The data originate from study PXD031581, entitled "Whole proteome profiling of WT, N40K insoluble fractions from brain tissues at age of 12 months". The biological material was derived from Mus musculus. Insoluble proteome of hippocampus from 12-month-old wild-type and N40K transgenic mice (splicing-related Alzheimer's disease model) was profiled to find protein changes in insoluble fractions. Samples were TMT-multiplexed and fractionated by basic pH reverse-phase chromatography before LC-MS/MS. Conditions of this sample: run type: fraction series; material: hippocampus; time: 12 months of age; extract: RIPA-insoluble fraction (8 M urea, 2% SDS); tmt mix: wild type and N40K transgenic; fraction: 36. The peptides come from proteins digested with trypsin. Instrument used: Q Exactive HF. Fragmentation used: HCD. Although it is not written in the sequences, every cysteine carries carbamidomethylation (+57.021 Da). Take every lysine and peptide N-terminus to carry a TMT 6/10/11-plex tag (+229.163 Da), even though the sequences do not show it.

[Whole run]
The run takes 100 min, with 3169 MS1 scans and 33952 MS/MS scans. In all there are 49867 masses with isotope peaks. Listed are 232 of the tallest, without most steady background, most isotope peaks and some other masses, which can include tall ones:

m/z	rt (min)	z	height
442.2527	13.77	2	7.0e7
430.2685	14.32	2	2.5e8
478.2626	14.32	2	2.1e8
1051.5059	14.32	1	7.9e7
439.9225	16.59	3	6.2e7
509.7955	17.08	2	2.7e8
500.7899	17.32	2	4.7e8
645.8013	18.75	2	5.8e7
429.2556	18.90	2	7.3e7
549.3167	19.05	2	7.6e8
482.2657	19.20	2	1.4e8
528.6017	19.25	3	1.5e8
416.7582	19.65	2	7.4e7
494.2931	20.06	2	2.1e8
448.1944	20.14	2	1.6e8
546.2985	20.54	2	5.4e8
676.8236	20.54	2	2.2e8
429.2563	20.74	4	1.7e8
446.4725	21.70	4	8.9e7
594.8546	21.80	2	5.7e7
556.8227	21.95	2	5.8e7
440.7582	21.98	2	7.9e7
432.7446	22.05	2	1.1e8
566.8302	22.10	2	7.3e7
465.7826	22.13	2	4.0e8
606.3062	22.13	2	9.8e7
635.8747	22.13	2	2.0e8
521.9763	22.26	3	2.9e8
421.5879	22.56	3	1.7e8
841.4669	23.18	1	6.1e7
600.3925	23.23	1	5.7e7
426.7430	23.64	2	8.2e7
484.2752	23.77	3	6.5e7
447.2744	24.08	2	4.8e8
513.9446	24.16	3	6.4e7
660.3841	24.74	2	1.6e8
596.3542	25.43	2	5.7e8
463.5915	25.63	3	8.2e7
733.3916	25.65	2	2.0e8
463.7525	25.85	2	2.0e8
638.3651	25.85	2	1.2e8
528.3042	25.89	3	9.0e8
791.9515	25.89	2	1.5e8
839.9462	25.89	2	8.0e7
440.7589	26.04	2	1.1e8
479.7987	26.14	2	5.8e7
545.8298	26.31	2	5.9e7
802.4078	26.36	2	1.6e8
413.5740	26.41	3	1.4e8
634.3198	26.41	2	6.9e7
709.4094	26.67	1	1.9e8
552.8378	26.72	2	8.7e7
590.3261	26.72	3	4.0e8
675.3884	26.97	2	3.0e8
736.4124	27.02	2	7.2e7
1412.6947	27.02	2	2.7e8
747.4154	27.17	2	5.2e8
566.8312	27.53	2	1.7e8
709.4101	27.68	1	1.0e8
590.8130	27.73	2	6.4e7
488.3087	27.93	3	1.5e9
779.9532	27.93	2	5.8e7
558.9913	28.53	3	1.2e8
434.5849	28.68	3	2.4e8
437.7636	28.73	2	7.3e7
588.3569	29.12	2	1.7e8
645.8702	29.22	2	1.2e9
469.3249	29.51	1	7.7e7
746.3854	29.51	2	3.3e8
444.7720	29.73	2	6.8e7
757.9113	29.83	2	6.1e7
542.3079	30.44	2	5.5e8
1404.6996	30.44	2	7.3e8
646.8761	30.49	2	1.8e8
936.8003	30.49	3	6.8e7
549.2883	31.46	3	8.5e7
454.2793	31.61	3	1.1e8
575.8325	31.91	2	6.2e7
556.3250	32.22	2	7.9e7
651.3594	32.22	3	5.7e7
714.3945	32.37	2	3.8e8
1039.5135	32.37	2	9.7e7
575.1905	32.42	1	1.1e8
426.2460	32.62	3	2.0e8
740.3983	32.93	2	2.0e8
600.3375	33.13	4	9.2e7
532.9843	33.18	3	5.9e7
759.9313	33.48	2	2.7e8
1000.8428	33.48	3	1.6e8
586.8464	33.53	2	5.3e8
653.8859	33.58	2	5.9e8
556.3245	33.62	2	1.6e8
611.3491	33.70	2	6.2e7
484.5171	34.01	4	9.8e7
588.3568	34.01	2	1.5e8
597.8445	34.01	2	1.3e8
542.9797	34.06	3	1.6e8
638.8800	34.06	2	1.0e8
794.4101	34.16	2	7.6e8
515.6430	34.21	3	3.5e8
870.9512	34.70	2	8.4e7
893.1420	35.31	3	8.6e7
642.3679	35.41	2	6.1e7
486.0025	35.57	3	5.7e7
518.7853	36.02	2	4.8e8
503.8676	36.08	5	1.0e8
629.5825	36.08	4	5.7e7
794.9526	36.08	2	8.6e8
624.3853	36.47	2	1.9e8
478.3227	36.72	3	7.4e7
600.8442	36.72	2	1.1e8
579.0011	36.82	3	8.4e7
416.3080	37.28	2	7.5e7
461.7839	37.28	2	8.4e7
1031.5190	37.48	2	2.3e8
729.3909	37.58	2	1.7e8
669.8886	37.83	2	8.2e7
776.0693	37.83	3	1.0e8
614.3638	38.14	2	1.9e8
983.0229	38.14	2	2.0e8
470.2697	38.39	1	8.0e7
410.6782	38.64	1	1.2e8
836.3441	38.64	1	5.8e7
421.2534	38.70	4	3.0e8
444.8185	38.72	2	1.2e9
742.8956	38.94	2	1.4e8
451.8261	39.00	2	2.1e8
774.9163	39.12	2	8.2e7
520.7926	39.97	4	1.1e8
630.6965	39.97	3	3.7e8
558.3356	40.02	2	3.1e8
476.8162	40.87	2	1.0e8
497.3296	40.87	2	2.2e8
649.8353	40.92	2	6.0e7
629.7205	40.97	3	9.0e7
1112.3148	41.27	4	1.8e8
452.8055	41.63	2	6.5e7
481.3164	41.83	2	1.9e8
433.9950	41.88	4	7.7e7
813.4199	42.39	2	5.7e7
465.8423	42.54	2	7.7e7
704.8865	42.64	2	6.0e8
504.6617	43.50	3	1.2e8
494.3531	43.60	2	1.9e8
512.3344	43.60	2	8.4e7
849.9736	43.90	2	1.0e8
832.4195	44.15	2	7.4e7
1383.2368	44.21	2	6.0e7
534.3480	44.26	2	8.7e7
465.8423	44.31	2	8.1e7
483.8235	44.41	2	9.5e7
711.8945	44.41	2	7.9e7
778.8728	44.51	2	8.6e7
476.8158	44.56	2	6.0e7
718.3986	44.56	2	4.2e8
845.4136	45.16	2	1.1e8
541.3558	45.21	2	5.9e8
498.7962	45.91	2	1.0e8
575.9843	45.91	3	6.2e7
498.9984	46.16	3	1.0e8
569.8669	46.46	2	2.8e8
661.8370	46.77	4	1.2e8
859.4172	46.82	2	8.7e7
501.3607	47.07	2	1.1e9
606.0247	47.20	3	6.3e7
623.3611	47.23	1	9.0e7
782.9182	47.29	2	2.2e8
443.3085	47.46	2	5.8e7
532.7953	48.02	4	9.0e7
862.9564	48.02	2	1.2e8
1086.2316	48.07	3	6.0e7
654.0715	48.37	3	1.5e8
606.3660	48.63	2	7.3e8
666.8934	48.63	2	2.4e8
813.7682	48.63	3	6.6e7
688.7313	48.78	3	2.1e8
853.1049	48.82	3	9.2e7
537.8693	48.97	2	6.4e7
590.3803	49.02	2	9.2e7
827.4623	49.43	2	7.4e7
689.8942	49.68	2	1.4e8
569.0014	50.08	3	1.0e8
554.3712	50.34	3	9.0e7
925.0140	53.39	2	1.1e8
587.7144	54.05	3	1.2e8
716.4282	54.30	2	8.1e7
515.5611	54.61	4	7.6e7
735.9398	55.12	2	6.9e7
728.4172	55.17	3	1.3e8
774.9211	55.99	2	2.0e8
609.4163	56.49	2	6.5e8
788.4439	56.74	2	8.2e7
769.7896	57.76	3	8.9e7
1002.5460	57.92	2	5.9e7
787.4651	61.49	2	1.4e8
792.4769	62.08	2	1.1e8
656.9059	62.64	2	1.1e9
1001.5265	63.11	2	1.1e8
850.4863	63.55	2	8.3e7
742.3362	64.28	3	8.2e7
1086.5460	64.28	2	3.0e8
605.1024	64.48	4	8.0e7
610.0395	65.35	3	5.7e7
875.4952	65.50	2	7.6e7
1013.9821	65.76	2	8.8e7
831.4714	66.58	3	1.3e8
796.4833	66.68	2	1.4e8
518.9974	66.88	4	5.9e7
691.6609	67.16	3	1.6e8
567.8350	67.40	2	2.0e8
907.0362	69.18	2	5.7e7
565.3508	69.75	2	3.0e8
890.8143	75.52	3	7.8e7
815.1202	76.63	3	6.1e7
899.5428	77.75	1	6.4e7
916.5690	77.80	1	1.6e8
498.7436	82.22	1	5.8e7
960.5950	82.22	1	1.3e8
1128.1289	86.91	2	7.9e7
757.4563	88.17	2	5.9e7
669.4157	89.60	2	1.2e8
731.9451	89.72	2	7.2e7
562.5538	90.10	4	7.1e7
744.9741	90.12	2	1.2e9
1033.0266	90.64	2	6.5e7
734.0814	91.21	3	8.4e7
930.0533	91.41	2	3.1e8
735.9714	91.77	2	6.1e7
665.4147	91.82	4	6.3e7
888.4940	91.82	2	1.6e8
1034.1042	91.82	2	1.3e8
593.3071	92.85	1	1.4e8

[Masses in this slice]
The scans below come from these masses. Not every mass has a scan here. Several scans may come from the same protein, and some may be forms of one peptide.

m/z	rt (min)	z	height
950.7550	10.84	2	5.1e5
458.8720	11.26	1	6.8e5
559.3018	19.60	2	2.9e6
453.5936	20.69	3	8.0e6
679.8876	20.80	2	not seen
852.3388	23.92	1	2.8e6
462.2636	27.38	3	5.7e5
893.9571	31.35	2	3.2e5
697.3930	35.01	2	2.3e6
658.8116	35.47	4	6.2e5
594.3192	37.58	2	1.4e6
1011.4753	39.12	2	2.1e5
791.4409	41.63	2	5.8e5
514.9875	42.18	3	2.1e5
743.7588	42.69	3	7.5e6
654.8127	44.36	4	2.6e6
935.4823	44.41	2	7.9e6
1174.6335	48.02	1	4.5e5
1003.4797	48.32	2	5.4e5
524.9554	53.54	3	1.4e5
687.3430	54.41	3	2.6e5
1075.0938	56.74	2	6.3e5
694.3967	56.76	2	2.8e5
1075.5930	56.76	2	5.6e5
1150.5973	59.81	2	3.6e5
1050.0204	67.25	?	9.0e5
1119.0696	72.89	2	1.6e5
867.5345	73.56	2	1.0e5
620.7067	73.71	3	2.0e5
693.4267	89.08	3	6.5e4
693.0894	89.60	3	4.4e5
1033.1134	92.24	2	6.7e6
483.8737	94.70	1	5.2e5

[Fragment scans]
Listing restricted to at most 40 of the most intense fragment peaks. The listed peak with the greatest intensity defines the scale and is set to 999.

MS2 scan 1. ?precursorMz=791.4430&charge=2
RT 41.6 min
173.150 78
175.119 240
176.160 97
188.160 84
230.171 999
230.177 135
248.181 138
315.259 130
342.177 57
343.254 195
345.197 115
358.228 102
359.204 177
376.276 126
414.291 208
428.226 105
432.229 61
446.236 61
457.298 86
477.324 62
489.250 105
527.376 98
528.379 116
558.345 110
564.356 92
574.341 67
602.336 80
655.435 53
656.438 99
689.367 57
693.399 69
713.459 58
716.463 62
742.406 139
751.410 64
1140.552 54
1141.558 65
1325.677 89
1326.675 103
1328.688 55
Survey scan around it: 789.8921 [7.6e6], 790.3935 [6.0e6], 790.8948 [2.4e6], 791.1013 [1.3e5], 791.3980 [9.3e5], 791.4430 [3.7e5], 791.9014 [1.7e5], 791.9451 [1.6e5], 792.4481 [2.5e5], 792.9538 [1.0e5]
Assignments:
* 376.276 = y1
* 477.324 = y2
* 564.356 = y3
* 693.399 = y4
* 345.197 = b1
* 432.229 = b2
* 489.250 = b3
* 602.336 = b4
* 689.367 = b5
* 574.341 = a4
* 230.171 = whole tag
ID: DSGLSSLESTK
ID confidence: 99%

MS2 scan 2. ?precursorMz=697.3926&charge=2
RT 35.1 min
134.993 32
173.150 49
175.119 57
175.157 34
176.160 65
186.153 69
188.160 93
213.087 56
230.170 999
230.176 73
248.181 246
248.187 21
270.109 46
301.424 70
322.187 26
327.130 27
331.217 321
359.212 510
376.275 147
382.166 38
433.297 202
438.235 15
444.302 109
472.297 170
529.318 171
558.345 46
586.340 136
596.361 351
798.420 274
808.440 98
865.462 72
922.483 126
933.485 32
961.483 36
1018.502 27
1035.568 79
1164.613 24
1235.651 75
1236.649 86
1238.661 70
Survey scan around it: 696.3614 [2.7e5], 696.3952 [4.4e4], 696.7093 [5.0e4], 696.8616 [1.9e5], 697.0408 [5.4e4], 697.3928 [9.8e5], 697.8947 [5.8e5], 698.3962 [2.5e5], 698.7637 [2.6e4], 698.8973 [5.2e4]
Assignments:
* 376.275 = y1
* 433.297 = y2
* 596.361 = y3
* 808.440 = y5
* 865.462 = y6
* 922.483 = y7
* 1035.568 = y8
* 359.212 = b1
* 472.297 = b2
* 529.318 = b3
* 586.340 = b4
* 798.420 = b6
* 961.483 = b7
* 1018.502 = b8
* 331.217 = a1
* 444.302 = a2
* 558.345 = a4
* 933.485 = a7
* 213.087 = int PD
* 270.109 = int GPD
* 327.130 = int GGPD
* 230.170 = whole tag
ID: ELGGPDYGK
ID confidence: 99%

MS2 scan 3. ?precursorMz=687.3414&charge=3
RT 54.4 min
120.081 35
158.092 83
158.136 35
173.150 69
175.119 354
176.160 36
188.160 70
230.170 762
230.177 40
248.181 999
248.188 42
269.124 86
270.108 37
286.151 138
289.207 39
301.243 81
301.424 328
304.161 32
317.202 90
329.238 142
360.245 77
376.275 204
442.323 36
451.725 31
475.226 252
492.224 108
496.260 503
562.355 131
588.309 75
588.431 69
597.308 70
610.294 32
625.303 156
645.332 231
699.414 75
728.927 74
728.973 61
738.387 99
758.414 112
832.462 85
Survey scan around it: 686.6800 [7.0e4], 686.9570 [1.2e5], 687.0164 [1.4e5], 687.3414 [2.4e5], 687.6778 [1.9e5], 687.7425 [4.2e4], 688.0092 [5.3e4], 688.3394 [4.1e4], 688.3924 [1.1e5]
Assignments: nothing assigned
ID: unassigned

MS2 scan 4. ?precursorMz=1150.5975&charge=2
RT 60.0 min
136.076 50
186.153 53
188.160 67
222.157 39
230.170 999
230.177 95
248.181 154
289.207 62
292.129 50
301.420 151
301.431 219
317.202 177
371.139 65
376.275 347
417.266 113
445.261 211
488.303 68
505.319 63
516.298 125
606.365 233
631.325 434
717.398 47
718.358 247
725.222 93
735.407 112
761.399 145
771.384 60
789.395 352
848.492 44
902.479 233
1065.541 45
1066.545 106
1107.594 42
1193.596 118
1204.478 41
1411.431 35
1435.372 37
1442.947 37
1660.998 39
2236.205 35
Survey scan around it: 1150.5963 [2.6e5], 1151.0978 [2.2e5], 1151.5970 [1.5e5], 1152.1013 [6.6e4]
Assignments:
* 376.275 = y1
* 505.319 = y2
* 606.365 = y3
* 735.407 = y4
* 848.492 = y5
* 1107.594 = y7
* 317.202 = b1
* 445.261 = b2
* 516.298 = b3
* 631.325 = b4
* 718.358 = b5
* 789.395 = b6
* 902.479 = b7
* 1065.541 = b8
* 1193.596 = b9
* 717.398 = y4-H2O
* 771.384 = b6-H2O
* 289.207 = a1
* 417.266 = a2
* 488.303 = a3
* 761.399 = a6
* 292.129 = int YQ
* 136.076 = Imm-Y
* 230.170 = whole tag
ID: SQADSALYQMQLETEK
ID confidence: 99%

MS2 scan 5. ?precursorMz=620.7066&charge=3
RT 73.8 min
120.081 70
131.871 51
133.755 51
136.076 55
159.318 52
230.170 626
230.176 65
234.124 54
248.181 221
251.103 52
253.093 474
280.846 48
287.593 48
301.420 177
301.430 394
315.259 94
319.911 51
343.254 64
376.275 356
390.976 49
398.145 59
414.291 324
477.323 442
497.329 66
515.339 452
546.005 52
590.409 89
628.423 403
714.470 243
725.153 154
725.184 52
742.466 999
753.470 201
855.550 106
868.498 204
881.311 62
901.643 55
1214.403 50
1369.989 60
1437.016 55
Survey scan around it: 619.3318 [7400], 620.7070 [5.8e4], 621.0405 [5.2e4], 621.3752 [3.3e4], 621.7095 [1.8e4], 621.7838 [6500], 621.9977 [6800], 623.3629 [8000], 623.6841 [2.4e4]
Assignments:
* 376.275 = y1
* 477.323 = y2
* 590.409 = y3
* 753.470 = y4
* 868.498 = y5
* 343.254 = b1
* 414.291 = b2
* 515.339 = b3
* 628.423 = b4
* 742.466 = b5
* 855.550 = b6
* 497.329 = b3-H2O
* 315.259 = a1
* 714.470 = a5
* 253.093 = int HD
* 136.076 = Imm-Y
* 230.170 = whole tag
ID: LATLNIHDYLTK
ID confidence: 99%

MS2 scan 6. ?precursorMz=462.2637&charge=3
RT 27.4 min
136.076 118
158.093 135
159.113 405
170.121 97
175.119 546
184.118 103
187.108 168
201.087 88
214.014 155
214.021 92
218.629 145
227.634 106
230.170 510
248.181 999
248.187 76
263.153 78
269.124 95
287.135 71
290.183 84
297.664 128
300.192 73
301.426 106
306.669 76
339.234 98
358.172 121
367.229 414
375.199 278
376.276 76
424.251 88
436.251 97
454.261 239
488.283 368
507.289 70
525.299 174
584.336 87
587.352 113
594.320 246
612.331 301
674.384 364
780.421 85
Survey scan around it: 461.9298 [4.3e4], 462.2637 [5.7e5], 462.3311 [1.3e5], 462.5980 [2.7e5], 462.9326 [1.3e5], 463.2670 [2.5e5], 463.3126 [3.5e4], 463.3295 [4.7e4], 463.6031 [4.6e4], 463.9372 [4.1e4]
Assignments:
* 175.119 = y1
* 375.199 = y3
* 488.283 = y4
* 587.352 = y5
* 674.384 = y6
* 367.229 = b1
* 184.118 = b1++
* 454.261 = b2
* 227.634 = b2++
* 525.299 = b3
* 263.153 = b3++
* 612.331 = b4
* 306.669 = b4++
* 158.093 = y1-NH3
* 287.135 = y2-NH3
* 358.172 = y3-NH3
* 436.251 = b2-H2O
* 218.629 = b2-H2O++
* 507.289 = b3-H2O
* 594.320 = b4-H2O
* 297.664 = b4-H2O++
* 780.421 = b6-H2O
* 339.234 = a1
* 584.336 = a4
* 159.113 = int SV-CO
* 187.108 = int SV
* 201.087 = int AE
* 300.192 = int SVL
* 230.170 = whole tag
ID: HSASVSVLAER
ID confidence: 99%

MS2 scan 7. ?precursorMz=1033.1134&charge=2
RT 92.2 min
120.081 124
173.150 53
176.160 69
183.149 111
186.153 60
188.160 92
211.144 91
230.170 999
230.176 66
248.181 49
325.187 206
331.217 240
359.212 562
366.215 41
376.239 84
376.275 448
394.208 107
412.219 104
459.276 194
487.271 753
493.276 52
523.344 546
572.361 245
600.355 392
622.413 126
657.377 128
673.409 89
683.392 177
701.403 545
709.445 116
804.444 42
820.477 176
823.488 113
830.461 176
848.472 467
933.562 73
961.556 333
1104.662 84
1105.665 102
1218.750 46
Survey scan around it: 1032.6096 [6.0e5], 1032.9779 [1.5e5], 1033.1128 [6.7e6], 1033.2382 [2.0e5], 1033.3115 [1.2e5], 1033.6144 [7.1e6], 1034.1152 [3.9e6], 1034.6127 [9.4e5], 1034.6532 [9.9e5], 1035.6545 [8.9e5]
Assignments:
* 376.275 = y1
* 523.344 = y2
* 622.413 = y3
* 709.445 = y4
* 823.488 = y5
* 1104.662 = y8
* 359.212 = b1
* 487.271 = b2
* 600.355 = b3
* 701.403 = b4
* 848.472 = b5
* 961.556 = b6
* 683.392 = b4-H2O
* 830.461 = b5-H2O
* 331.217 = a1
* 459.276 = a2
* 572.361 = a3
* 673.409 = a4
* 820.477 = a5
* 933.562 = a6
* 183.149 = int PL-CO
* 211.144 = int PL
* 325.187 = int PLN
* 412.219 = int PLNS
* 120.081 = Imm-F
* 230.170 = whole tag
* 1105.665 = y8 isotope
ID: EQLTFLAPLNSVFK
ID confidence: 99%

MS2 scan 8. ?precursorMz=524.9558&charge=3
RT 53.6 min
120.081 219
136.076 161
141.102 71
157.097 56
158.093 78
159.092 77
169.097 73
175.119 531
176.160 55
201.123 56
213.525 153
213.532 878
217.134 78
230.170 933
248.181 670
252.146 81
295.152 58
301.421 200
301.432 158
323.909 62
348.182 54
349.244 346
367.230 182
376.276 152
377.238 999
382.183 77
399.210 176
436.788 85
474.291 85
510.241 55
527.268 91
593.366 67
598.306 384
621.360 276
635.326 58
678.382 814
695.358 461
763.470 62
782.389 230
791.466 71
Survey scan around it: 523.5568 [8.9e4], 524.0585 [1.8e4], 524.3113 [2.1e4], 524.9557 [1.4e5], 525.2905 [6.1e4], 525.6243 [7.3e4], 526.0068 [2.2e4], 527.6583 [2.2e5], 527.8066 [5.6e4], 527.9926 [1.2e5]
Assignments:
* 175.119 = y1
* 399.210 = y3
* 527.268 = y4
* 598.306 = y5
* 695.358 = y6
* 348.182 = y6++
* 782.389 = y7
* 377.238 = b1
* 474.291 = b2
* 621.360 = b3
* 678.382 = b4
* 791.466 = b5
* 158.093 = y1-NH3
* 295.152 = y2-NH3
* 382.183 = y3-NH3
* 510.241 = y4-NH3
* 349.244 = a1
* 593.366 = a3
* 763.470 = a5
* 141.102 = int PA-CO
* 169.097 = int PA
* 201.123 = int IS
* 120.081 = Imm-F
* 230.170 = whole tag
ID: FPFGISPAQSHR
ID confidence: 99%

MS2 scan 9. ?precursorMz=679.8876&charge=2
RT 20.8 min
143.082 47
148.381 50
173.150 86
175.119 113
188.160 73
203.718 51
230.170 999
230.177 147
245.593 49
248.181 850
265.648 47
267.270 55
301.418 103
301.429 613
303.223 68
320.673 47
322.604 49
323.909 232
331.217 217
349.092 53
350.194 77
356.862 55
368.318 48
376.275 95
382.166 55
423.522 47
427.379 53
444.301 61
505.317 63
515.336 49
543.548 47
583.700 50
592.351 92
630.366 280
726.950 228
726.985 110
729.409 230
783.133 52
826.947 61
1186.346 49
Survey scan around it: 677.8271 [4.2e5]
Assignments:
* 376.275 = y1
* 505.317 = y2
* 592.351 = y3
* 729.409 = y4
* 331.217 = b1
* 444.301 = b2
* 515.336 = b3
* 630.366 = b4
* 303.223 = a1
* 230.170 = whole tag
ID: TIADHSEK
ID confidence: 99%

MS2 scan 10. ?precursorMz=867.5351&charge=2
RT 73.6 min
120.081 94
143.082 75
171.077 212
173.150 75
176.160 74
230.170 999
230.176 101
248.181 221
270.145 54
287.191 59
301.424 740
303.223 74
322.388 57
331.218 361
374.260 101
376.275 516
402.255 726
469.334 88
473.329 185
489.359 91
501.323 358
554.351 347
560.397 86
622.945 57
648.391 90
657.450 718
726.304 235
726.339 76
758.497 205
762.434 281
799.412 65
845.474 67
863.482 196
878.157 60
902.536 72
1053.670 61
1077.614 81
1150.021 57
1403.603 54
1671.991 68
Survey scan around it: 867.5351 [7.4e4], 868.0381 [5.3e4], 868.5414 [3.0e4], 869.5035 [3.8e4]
Assignments:
* 376.275 = y1
* 489.359 = y2
* 560.397 = y3
* 657.450 = y4
* 758.497 = y5
* 331.218 = b1
* 402.255 = b2
* 501.323 = b3
* 648.391 = b4
* 762.434 = b5
* 863.482 = b6
* 1077.614 = b8
* 845.474 = b6-H2O
* 303.223 = a1
* 374.260 = a2
* 473.329 = a3
* 270.145 = int TPA
* 120.081 = Imm-F
* 230.170 = whole tag
ID: TAVFNTLTPAIK
ID confidence: 99%

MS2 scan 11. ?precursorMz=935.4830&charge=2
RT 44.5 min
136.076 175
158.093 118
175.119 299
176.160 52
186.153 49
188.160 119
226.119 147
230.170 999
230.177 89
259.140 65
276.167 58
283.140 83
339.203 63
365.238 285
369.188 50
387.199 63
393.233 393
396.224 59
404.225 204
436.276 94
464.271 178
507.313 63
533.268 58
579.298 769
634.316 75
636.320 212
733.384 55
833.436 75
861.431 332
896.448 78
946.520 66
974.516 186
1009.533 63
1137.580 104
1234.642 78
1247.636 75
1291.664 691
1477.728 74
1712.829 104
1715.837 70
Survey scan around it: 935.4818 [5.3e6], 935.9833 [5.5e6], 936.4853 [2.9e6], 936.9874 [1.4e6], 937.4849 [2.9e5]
Assignments:
* 175.119 = y1
* 276.167 = y2
* 404.225 = y3
* 533.268 = y4
* 634.316 = y5
* 896.448 = y7
* 1009.533 = y8
* 1234.642 = y10
* 1291.664 = y11
* 1477.728 = y13
* 393.233 = b1
* 464.271 = b2
* 579.298 = b3
* 636.320 = b4
* 861.431 = b6
* 974.516 = b7
* 1137.580 = b8
* 158.093 = y1-NH3
* 259.140 = y2-NH3
* 387.199 = y3-NH3
* 365.238 = a1
* 436.276 = a2
* 833.436 = a6
* 946.520 = a7
* 226.119 = int PQ
* 283.140 = int GPQ
* 339.203 = int PQL
* 396.224 = int GPQL
* 136.076 = Imm-Y
* 230.170 = whole tag
ID: YADGPQLYVTEQTR
ID confidence: 99%

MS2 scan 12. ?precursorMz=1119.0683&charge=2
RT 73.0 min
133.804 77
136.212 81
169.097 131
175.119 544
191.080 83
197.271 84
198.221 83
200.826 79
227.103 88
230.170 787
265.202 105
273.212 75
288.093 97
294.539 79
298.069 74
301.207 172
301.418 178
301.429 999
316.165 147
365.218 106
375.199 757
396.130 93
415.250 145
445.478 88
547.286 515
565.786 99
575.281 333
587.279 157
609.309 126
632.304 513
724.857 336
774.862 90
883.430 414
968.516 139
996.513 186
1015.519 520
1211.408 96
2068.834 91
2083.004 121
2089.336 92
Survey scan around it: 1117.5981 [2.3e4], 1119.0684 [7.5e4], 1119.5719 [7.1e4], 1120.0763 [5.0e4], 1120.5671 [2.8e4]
Assignments:
* 175.119 = y1
* 375.199 = y3
* 587.279 = y5
* 1015.519 = y9
* 301.207 = b1
* 415.250 = b2
* 575.281 = b3
* 632.304 = b4
* 883.430 = b7
* 996.513 = b8
* 273.212 = a1
* 547.286 = a3
* 968.516 = a8
* 169.097 = int PA
* 227.103 = int PE
* 316.165 = int PAF
* 365.218 = int PPGL
* 230.170 = whole tag
ID: ANCGPPGLPEPAFLPDAER
ID confidence: 99%

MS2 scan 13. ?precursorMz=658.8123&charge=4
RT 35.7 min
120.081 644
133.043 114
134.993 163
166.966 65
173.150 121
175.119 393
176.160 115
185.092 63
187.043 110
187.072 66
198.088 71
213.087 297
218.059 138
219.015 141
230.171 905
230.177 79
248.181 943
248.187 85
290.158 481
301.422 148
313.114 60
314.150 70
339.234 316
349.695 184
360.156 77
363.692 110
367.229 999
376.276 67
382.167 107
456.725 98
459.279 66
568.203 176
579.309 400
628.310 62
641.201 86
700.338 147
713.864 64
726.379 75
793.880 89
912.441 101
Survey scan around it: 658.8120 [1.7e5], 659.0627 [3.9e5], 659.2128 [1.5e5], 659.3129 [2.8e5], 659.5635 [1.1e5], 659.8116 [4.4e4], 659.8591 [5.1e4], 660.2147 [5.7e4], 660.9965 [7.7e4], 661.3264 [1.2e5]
Assignments:
* 175.119 = y1
* 459.279 = y3
* 367.229 = b1
* 579.309 = b3
* 290.158 = b3++
* 726.379 = b4
* 363.692 = b4++
* 912.441 = b6
* 456.725 = b6++
* 700.338 = y5-NH3
* 339.234 = a1
* 185.092 = int PD-CO
* 187.072 = int AD
* 213.087 = int PD
* 218.059 = int CG
* 360.156 = int PDF
* 120.081 = Imm-F
* 133.043 = Imm-C(cam)
* 230.171 = whole tag
ID: HPDFADACGLM(+15.99)NNNIEEQRR
ID confidence: 90%

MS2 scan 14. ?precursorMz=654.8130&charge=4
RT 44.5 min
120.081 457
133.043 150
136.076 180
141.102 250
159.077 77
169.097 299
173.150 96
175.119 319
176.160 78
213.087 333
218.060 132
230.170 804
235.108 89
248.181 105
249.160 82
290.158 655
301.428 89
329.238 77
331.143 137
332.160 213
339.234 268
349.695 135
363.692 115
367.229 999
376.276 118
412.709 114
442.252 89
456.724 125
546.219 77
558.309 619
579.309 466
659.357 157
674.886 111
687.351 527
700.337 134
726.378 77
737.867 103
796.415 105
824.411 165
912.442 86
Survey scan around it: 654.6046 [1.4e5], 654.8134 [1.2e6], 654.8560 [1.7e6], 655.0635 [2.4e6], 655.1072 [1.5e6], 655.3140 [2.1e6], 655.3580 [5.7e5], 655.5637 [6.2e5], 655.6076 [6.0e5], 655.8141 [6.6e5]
Relative to scan 13, this peptide measures about 16.00 Da lighter. Shared peaks include that scan's b1, b3, b3++, b4, b4++, b6, b6++ and y1.
Assignments:
* 175.119 = y1
* 367.229 = b1
* 579.309 = b3
* 290.158 = b3++
* 726.378 = b4
* 363.692 = b4++
* 912.442 = b6
* 456.724 = b6++
* 442.252 = y3-NH3
* 700.337 = y5-NH3
* 339.234 = a1
* 213.087 = int PD
* 218.060 = int CG
* 331.143 = int CGL
* 546.219 = int PDFAD
* 120.081 = Imm-F
* 133.043 = Imm-C(cam)
* 230.170 = whole tag
ID: HPDFADACGLMNNNIEEQRR
ID confidence: 90%

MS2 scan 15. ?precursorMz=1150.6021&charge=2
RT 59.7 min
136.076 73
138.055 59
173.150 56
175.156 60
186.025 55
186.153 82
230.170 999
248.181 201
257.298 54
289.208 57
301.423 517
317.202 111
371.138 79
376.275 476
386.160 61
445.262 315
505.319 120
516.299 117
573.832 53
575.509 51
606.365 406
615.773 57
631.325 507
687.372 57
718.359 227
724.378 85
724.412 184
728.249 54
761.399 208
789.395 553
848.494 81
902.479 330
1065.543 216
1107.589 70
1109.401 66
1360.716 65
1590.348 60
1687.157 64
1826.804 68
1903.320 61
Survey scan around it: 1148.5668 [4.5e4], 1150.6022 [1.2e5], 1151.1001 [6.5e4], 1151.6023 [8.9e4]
Same precursor as scan 4 and at about the same time. Shared peaks include scan 4's b6, b7, b8, y1, y2, y3, y5 and y7.
Assignments:
* 376.275 = y1
* 505.319 = y2
* 606.365 = y3
* 848.494 = y5
* 1107.589 = y7
* 317.202 = b1
* 445.262 = b2
* 516.299 = b3
* 631.325 = b4
* 718.359 = b5
* 789.395 = b6
* 902.479 = b7
* 1065.543 = b8
* 289.208 = a1
* 761.399 = a6
* 136.076 = Imm-Y
* 230.170 = whole tag
ID: SQADSALYQMQLETEK
ID confidence: 99%

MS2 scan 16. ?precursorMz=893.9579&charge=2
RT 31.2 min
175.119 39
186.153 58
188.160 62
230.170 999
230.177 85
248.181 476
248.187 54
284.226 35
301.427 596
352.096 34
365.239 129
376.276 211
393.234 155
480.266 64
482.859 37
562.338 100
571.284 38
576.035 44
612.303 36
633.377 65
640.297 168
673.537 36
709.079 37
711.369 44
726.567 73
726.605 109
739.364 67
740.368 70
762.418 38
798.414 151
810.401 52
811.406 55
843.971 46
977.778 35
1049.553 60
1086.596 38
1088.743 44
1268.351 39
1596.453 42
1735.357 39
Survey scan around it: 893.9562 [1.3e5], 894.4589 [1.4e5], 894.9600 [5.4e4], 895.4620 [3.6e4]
Assignments:
* 376.276 = y1
* 562.338 = y3
* 633.377 = y4
* 762.418 = y5
* 393.234 = b1
* 480.266 = b2
* 640.297 = b3
* 739.364 = b4
* 810.401 = b5
* 365.239 = a1
* 612.303 = a3
* 711.369 = a4
* 230.170 = whole tag
ID: YSCVATNEAGEK
ID confidence: 99%

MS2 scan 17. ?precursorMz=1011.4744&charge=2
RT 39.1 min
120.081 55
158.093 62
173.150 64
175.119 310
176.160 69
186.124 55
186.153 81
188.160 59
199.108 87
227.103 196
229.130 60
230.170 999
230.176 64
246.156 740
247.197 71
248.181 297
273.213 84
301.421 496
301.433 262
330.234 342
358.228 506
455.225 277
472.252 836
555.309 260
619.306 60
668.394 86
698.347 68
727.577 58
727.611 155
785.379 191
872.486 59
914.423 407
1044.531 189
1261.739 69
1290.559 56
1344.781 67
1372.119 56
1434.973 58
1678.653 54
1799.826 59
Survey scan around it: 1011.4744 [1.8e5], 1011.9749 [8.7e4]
Assignments:
* 175.119 = y1
* 246.156 = y2
* 472.252 = y4
* 698.347 = y6
* 785.379 = y7
* 914.423 = y8
* 1290.559 = y12
* 358.228 = b1
* 619.306 = b3
* 158.093 = y1-NH3
* 229.130 = y2-NH3
* 455.225 = y4-NH3
* 555.309 = b3-CH4SO
* 668.394 = b4-CH4SO
* 872.486 = b6-CH4SO
* 1044.531 = b8-CH4SO
* 330.234 = a1
* 199.108 = int PE-CO
* 227.103 = int PE
* 120.081 = Imm-F
* 230.170 = whole tag
ID: QM(+15.99)NLGFGDESPEPEAR
ID confidence: 99%

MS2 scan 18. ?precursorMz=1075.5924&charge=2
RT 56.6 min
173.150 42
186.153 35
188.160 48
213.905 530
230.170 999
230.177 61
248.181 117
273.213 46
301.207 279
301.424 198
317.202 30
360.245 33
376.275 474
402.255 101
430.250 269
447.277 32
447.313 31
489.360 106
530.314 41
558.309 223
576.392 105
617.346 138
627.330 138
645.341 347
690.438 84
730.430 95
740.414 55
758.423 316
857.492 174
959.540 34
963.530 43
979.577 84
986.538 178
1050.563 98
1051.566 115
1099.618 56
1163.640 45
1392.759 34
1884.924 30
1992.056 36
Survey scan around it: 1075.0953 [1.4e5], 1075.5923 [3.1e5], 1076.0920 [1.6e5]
Assignments:
* 376.275 = y1
* 489.360 = y2
* 576.392 = y3
* 690.438 = y4
* 963.530 = y7
* 1050.563 = y8
* 1163.640 = y9
* 301.207 = b1
* 430.250 = b2
* 558.309 = b3
* 645.341 = b4
* 758.423 = b5
* 857.492 = b6
* 986.538 = b7
* 1099.618 = b8
* 627.330 = b4-H2O
* 740.414 = b5-H2O
* 273.213 = a1
* 402.255 = a2
* 530.314 = a3
* 617.346 = a4
* 730.430 = a5
* 230.170 = whole tag
* 1051.566 = y8 isotope
ID: AEQSIVELSGSENSLK via the M+1 peak
ID confidence: 99%

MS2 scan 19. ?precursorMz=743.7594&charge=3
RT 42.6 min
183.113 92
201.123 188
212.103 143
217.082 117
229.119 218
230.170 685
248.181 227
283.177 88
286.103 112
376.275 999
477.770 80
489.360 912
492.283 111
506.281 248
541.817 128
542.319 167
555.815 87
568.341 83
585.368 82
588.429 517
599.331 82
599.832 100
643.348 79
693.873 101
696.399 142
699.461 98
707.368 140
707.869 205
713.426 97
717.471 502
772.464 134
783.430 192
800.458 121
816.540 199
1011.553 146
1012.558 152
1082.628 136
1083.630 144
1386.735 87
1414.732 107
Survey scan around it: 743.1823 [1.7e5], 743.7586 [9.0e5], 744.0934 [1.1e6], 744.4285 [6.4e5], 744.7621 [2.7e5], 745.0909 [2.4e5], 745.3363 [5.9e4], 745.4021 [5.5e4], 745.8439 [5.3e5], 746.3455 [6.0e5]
Assignments:
* 376.275 = y1
* 489.360 = y2
* 588.429 = y3
* 717.471 = y4
* 816.540 = y5
* 585.368 = b3
* 713.426 = b4
* 800.458 = b5
* 477.770 = b7++
* 1011.553 = b8
* 506.281 = b8++
* 555.815 = b9++
* 599.331 = b10++
* 707.368 = b12++
* 699.461 = y4-H2O
* 568.341 = b3-NH3
* 696.399 = b4-NH3
* 783.430 = b5-NH3
* 772.464 = a5
* 201.123 = int EV-CO
* 212.103 = int PGG
* 217.082 = int SE
* 229.119 = int EV
* 230.170 = whole tag
* 599.832 = b10++ isotope
* 707.869 = b12++ isotope
* 1012.558 = b8 isotope
ID: RQAQSPGGVSSEVEVLK
ID confidence: 99%

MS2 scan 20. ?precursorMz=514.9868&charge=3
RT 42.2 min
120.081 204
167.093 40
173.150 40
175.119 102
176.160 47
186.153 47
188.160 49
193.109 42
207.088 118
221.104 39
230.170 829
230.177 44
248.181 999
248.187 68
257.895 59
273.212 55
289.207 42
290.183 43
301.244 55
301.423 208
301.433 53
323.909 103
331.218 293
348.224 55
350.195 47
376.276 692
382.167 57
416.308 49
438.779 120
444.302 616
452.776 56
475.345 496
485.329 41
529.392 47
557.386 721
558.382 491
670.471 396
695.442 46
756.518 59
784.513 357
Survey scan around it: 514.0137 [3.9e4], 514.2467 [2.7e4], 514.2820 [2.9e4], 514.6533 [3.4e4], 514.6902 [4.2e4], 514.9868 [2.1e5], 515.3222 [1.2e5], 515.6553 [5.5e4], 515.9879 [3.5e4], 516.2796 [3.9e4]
Assignments:
* 376.276 = y1
* 475.345 = y2
* 331.218 = b1
* 444.302 = b2
* 557.386 = b3
* 670.471 = b4
* 784.513 = b5
* 558.382 = y3-CH4SO
* 695.442 = y4-CH4SO
* 452.776 = b6-NH3++
* 416.308 = a2
* 529.392 = a3
* 756.518 = a5
* 230.170 = whole tag
ID: TLLLNHM(+15.99)VK
ID confidence: 99%

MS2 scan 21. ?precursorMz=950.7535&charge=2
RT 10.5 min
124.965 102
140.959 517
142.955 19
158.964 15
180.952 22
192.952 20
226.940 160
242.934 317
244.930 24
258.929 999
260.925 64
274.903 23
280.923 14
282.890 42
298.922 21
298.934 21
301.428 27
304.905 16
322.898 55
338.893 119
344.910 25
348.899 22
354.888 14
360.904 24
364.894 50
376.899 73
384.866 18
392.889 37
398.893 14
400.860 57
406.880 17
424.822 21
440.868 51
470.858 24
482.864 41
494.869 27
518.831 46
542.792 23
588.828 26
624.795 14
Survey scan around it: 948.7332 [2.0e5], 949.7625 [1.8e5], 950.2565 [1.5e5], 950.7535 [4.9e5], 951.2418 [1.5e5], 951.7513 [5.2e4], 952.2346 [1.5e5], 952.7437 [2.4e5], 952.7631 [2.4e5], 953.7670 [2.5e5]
Assignments: nothing assigned
ID: no peptide assigned

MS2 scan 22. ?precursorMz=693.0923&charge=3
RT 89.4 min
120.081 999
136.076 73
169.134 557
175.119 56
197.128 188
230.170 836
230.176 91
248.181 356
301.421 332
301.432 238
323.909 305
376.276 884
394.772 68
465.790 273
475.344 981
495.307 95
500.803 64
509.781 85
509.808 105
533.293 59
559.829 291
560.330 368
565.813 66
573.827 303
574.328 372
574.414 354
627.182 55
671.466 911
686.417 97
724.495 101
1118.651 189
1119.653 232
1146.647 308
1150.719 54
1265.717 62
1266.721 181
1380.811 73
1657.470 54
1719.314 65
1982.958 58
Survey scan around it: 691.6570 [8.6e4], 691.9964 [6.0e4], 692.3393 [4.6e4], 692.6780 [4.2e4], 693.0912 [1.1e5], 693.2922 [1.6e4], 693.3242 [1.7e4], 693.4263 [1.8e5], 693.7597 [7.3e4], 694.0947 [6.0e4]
Assignments:
* 376.276 = y1
* 475.344 = y2
* 574.414 = y3
* 671.466 = y4
* 465.790 = b6++
* 1146.647 = b8
* 573.827 = b8++
* 686.417 = b4-NH3
* 1118.651 = a8
* 169.134 = int PV-CO
* 197.128 = int PV
* 120.081 = Imm-F
* 230.170 = whole tag
* 574.328 = b8++ isotope
* 1119.653 = a8 isotope
ID: RGLFINSEFLPVVK
ID confidence: 90%

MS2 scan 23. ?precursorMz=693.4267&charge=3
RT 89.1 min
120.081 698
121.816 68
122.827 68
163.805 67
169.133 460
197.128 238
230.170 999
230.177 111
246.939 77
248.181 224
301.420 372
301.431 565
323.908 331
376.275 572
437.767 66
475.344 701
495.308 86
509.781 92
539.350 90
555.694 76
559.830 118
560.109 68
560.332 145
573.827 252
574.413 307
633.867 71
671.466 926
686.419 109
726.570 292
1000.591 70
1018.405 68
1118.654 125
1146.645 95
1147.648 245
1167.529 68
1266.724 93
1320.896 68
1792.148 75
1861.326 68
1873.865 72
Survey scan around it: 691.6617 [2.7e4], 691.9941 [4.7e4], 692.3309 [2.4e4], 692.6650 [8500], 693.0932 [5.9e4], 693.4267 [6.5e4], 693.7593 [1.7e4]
Assignments:
* 376.275 = y1
* 475.344 = y2
* 574.413 = y3
* 671.466 = y4
* 1146.645 = b8
* 573.827 = b8++
* 539.350 = b3-NH3
* 686.419 = b4-NH3
* 1118.654 = a8
* 169.133 = int PV-CO
* 197.128 = int PV
* 120.081 = Imm-F
* 230.170 = whole tag
* 1147.648 = b8 isotope
ID: RGLFINSEFLPVVK via the M+1 peak
ID confidence: 90%

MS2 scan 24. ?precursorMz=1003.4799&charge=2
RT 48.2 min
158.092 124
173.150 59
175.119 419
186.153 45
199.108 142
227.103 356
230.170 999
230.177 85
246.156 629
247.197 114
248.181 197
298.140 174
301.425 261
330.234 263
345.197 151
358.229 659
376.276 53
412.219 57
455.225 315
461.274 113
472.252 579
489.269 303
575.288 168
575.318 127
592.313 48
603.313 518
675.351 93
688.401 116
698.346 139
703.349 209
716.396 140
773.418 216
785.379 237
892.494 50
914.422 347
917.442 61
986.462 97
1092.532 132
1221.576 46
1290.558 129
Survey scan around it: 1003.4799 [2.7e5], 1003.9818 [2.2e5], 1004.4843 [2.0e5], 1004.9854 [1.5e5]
Compared with scan 17, the neutral mass is about 15.99 Da lighter. Shared peaks include scan 17's b1, y1, y2, y4, y6, y7, y8 and y12. Moved by the same mass: that scan's b3 to 603.313.
Assignments:
* 175.119 = y1
* 246.156 = y2
* 472.252 = y4
* 698.346 = y6
* 785.379 = y7
* 914.422 = y8
* 1290.558 = y12
* 358.229 = b1
* 489.269 = b2
* 603.313 = b3
* 716.396 = b4
* 773.418 = b5
* 1092.532 = b8
* 1221.576 = b9
* 158.092 = y1-NH3
* 455.225 = y4-NH3
* 330.234 = a1
* 461.274 = a2
* 575.318 = a3
* 688.401 = a4
* 199.108 = int PE-CO
* 227.103 = int PE
* 298.140 = int PEA
* 230.170 = whole tag
ID: QMNLGFGDESPEPEAR
ID confidence: 99%

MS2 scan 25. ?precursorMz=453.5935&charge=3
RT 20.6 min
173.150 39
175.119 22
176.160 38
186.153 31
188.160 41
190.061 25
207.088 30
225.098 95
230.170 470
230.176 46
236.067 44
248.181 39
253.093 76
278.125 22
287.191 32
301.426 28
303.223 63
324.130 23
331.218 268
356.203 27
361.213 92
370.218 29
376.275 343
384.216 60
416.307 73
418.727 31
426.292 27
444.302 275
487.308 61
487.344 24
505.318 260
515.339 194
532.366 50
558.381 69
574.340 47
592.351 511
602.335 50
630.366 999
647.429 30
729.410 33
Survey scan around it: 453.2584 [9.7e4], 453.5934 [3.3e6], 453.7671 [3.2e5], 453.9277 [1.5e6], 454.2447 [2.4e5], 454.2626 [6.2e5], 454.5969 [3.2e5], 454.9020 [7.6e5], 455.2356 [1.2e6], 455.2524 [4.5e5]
Same neutral mass as scan 9, in a different charge state and at about the same time. The peaks in common include that scan's b1, b2, b3, b4, y1, y2, y3 and y4.
Assignments:
* 376.275 = y1
* 505.318 = y2
* 592.351 = y3
* 729.410 = y4
* 331.218 = b1
* 444.302 = b2
* 515.339 = b3
* 630.366 = b4
* 384.216 = b5++
* 487.308 = y2-H2O
* 574.340 = y3-H2O
* 356.203 = y4-H2O++
* 426.292 = b2-H2O
* 418.727 = b6-H2O++
* 303.223 = a1
* 416.307 = a2
* 487.344 = a3
* 207.088 = int HS-H2O
* 225.098 = int HS
* 253.093 = int DH
* 324.130 = int ADH
* 230.170 = whole tag
ID: TIADHSEK
ID confidence: 99%

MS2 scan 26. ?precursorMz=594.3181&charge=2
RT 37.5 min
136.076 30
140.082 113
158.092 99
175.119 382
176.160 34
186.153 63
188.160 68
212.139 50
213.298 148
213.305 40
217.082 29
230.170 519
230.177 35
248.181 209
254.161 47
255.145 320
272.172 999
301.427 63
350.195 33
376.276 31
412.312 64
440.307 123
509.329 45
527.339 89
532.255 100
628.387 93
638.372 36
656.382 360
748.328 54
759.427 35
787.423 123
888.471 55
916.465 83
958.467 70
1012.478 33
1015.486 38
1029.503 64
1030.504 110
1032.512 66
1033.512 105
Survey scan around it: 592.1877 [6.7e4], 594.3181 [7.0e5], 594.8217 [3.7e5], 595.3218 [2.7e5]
Assignments:
* 175.119 = y1
* 272.172 = y2
* 532.255 = y4
* 748.328 = y6
* 440.307 = b2
* 527.339 = b3
* 656.382 = b4
* 787.423 = b5
* 916.465 = b6
* 158.092 = y1-NH3
* 254.161 = y2-H2O
* 255.145 = y2-NH3
* 509.329 = b3-H2O
* 638.372 = b4-H2O
* 412.312 = a2
* 628.387 = a4
* 759.427 = a5
* 888.471 = a6
* 217.082 = int SE
* 230.170 = whole tag
ID: PLSEMEPR
ID confidence: 99%

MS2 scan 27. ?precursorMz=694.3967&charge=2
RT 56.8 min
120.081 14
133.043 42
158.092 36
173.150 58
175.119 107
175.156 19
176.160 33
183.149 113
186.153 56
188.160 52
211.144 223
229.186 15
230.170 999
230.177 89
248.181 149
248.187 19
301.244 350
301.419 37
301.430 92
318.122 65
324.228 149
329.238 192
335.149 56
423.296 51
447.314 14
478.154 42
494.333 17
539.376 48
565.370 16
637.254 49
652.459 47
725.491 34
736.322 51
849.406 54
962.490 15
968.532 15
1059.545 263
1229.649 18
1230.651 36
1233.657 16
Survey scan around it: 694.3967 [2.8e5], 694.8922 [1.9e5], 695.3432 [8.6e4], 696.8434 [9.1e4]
Assignments:
* 175.119 = y1
* 335.149 = y2
* 637.254 = y5
* 736.322 = y6
* 849.406 = y7
* 962.490 = y8
* 1059.545 = y9
* 329.238 = b1
* 539.376 = b3
* 652.459 = b4
* 158.092 = y1-NH3
* 318.122 = y2-NH3
* 478.154 = y3-NH3
* 301.244 = a1
* 324.228 = int PLI
* 423.296 = int PLIV
* 494.333 = int PLIVA
* 565.370 = int PLIVAA
* 133.043 = Imm-C(cam)
* 230.170 = whole tag
ID: VPLIVAACCR
ID confidence: 90%

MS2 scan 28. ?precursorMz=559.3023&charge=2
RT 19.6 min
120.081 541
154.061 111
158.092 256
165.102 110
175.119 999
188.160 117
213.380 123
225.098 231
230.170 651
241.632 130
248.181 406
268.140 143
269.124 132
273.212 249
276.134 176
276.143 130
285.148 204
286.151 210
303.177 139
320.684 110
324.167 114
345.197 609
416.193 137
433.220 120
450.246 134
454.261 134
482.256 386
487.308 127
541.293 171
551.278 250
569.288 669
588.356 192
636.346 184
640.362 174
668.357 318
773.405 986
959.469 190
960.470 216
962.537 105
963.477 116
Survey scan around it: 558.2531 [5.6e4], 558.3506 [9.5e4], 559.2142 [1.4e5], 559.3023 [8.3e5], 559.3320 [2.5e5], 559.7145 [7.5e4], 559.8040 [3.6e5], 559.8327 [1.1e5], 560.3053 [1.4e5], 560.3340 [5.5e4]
Assignments:
* 175.119 = y1
* 303.177 = y2
* 450.246 = y3
* 636.346 = y5
* 773.405 = y6
* 345.197 = b1
* 482.256 = b2
* 569.288 = b3
* 668.357 = b4
* 158.092 = y1-NH3
* 286.151 = y2-NH3
* 433.220 = y3-NH3
* 551.278 = b3-H2O
* 454.261 = a2
* 541.293 = a3
* 640.362 = a4
* 225.098 = int HS
* 276.134 = int FQ
* 324.167 = int HSV
* 120.081 = Imm-F
* 230.170 = whole tag
ID: DHSVFQR
ID confidence: 99%

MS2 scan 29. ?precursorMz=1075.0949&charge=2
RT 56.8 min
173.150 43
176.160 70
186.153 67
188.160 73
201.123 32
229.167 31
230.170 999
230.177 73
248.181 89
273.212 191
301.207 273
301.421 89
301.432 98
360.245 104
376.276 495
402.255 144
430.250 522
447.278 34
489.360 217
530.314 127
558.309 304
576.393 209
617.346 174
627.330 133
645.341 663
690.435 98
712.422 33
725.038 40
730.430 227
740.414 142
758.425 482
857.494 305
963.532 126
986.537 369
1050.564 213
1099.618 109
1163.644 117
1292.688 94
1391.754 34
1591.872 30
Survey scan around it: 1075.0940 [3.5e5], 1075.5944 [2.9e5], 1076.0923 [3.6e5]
Assignments:
* 376.276 = y1
* 489.360 = y2
* 576.393 = y3
* 690.435 = y4
* 963.532 = y7
* 1050.564 = y8
* 1163.644 = y9
* 1292.688 = y10
* 1391.754 = y11
* 1591.872 = y13
* 301.207 = b1
* 430.250 = b2
* 558.309 = b3
* 645.341 = b4
* 758.425 = b5
* 857.494 = b6
* 986.537 = b7
* 1099.618 = b8
* 627.330 = b4-H2O
* 740.414 = b5-H2O
* 273.212 = a1
* 402.255 = a2
* 530.314 = a3
* 617.346 = a4
* 730.430 = a5
* 201.123 = int SI
* 230.170 = whole tag
ID: AEQSIVELSGSENSLK
ID confidence: 99%

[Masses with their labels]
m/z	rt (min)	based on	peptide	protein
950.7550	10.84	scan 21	not assigned	-
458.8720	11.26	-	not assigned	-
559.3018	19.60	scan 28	DHSVFQR	Dnaja4
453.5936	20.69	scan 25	TIADHSEK	Arhgap23
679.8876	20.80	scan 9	TIADHSEK	Arhgap23
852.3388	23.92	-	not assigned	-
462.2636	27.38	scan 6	HSASVSVLAER	Anapc1
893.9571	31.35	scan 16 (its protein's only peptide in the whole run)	YSCVATNEAGEK	Hmcn1 (rests on one peptide)
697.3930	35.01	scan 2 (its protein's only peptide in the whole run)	ELGGPDYGK	Isy1 (rests on one peptide)
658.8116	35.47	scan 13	HPDFADACGLM(+15.99)NNNIEEQRR	Dnm1l
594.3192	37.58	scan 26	PLSEMEPR	Arhgef10
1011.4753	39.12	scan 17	QM(+15.99)NLGFGDESPEPEAR	Arhgap23
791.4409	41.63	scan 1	DSGLSSLESTK	Arhgap23
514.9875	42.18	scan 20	TLLLNHM(+15.99)VK	Tgfbi
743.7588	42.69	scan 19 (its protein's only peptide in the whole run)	RQAQSPGGVSSEVEVLK	Ppfia3 (rests on one peptide)
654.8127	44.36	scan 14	HPDFADACGLMNNNIEEQRR	Dnm1l
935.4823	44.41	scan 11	YADGPQLYVTEQTR	Elmo2
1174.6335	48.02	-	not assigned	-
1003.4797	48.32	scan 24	QMNLGFGDESPEPEAR	Arhgap23
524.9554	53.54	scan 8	FPFGISPAQSHR	Arid1a
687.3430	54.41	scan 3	not assigned	-
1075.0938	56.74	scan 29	AEQSIVELSGSENSLK	Cep250
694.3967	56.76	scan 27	VPLIVAACCR	Arhgap23
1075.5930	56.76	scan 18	AEQSIVELSGSENSLK via the M+1 peak	Cep250
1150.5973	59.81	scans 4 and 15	SQADSALYQMQLETEK	Cep250
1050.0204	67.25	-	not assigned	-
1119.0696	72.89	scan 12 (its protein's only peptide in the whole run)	ANCGPPGLPEPAFLPDAER	Cep170b (rests on one peptide)
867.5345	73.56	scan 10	TAVFNTLTPAIK	Arhgef10
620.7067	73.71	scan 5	LATLNIHDYLTK	Anapc1
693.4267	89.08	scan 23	RGLFINSEFLPVVK via the M+1 peak	Anapc1
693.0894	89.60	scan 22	RGLFINSEFLPVVK	Anapc1
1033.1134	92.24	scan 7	EQLTFLAPLNSVFK	Tgfbi
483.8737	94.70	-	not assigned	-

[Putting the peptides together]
- Scans 1, 9, 17, 24, 25 and 27: 4 peptides of Rho GTPase-activating protein 23 (Arhgap23, Q69ZH9). These scans cover residues 506-521, 915-924, 1037-1044 and 1439-1449 of its 1483 residues.
- Scans 4, 15, 18 and 29: 2 peptides of Centrosome-associated protein CEP250 (Cep250, Q60952). These scans cover residues 574-589 and 911-926 of its 2414 residues.
- Scans 5, 6, 22 and 23: 3 peptides of Anaphase-promoting complex subunit 1 (Anapc1, P53995). These scans cover residues 919-929, 1188-1199 and 1836-1849 of its 1944 residues.
- Scans 7 and 20: 2 peptides of Transforming growth factor-beta-induced protein ig-h3 (Tgfbi, P82198). These scans cover residues 408-421 and 433-441 of its 683 residues.
- Scans 10 and 26: 2 peptides of Rho guanine nucleotide exchange factor 10 (Arhgef10, Q8C033). These scans cover residues 426-433 and 805-816 of its 1345 residues.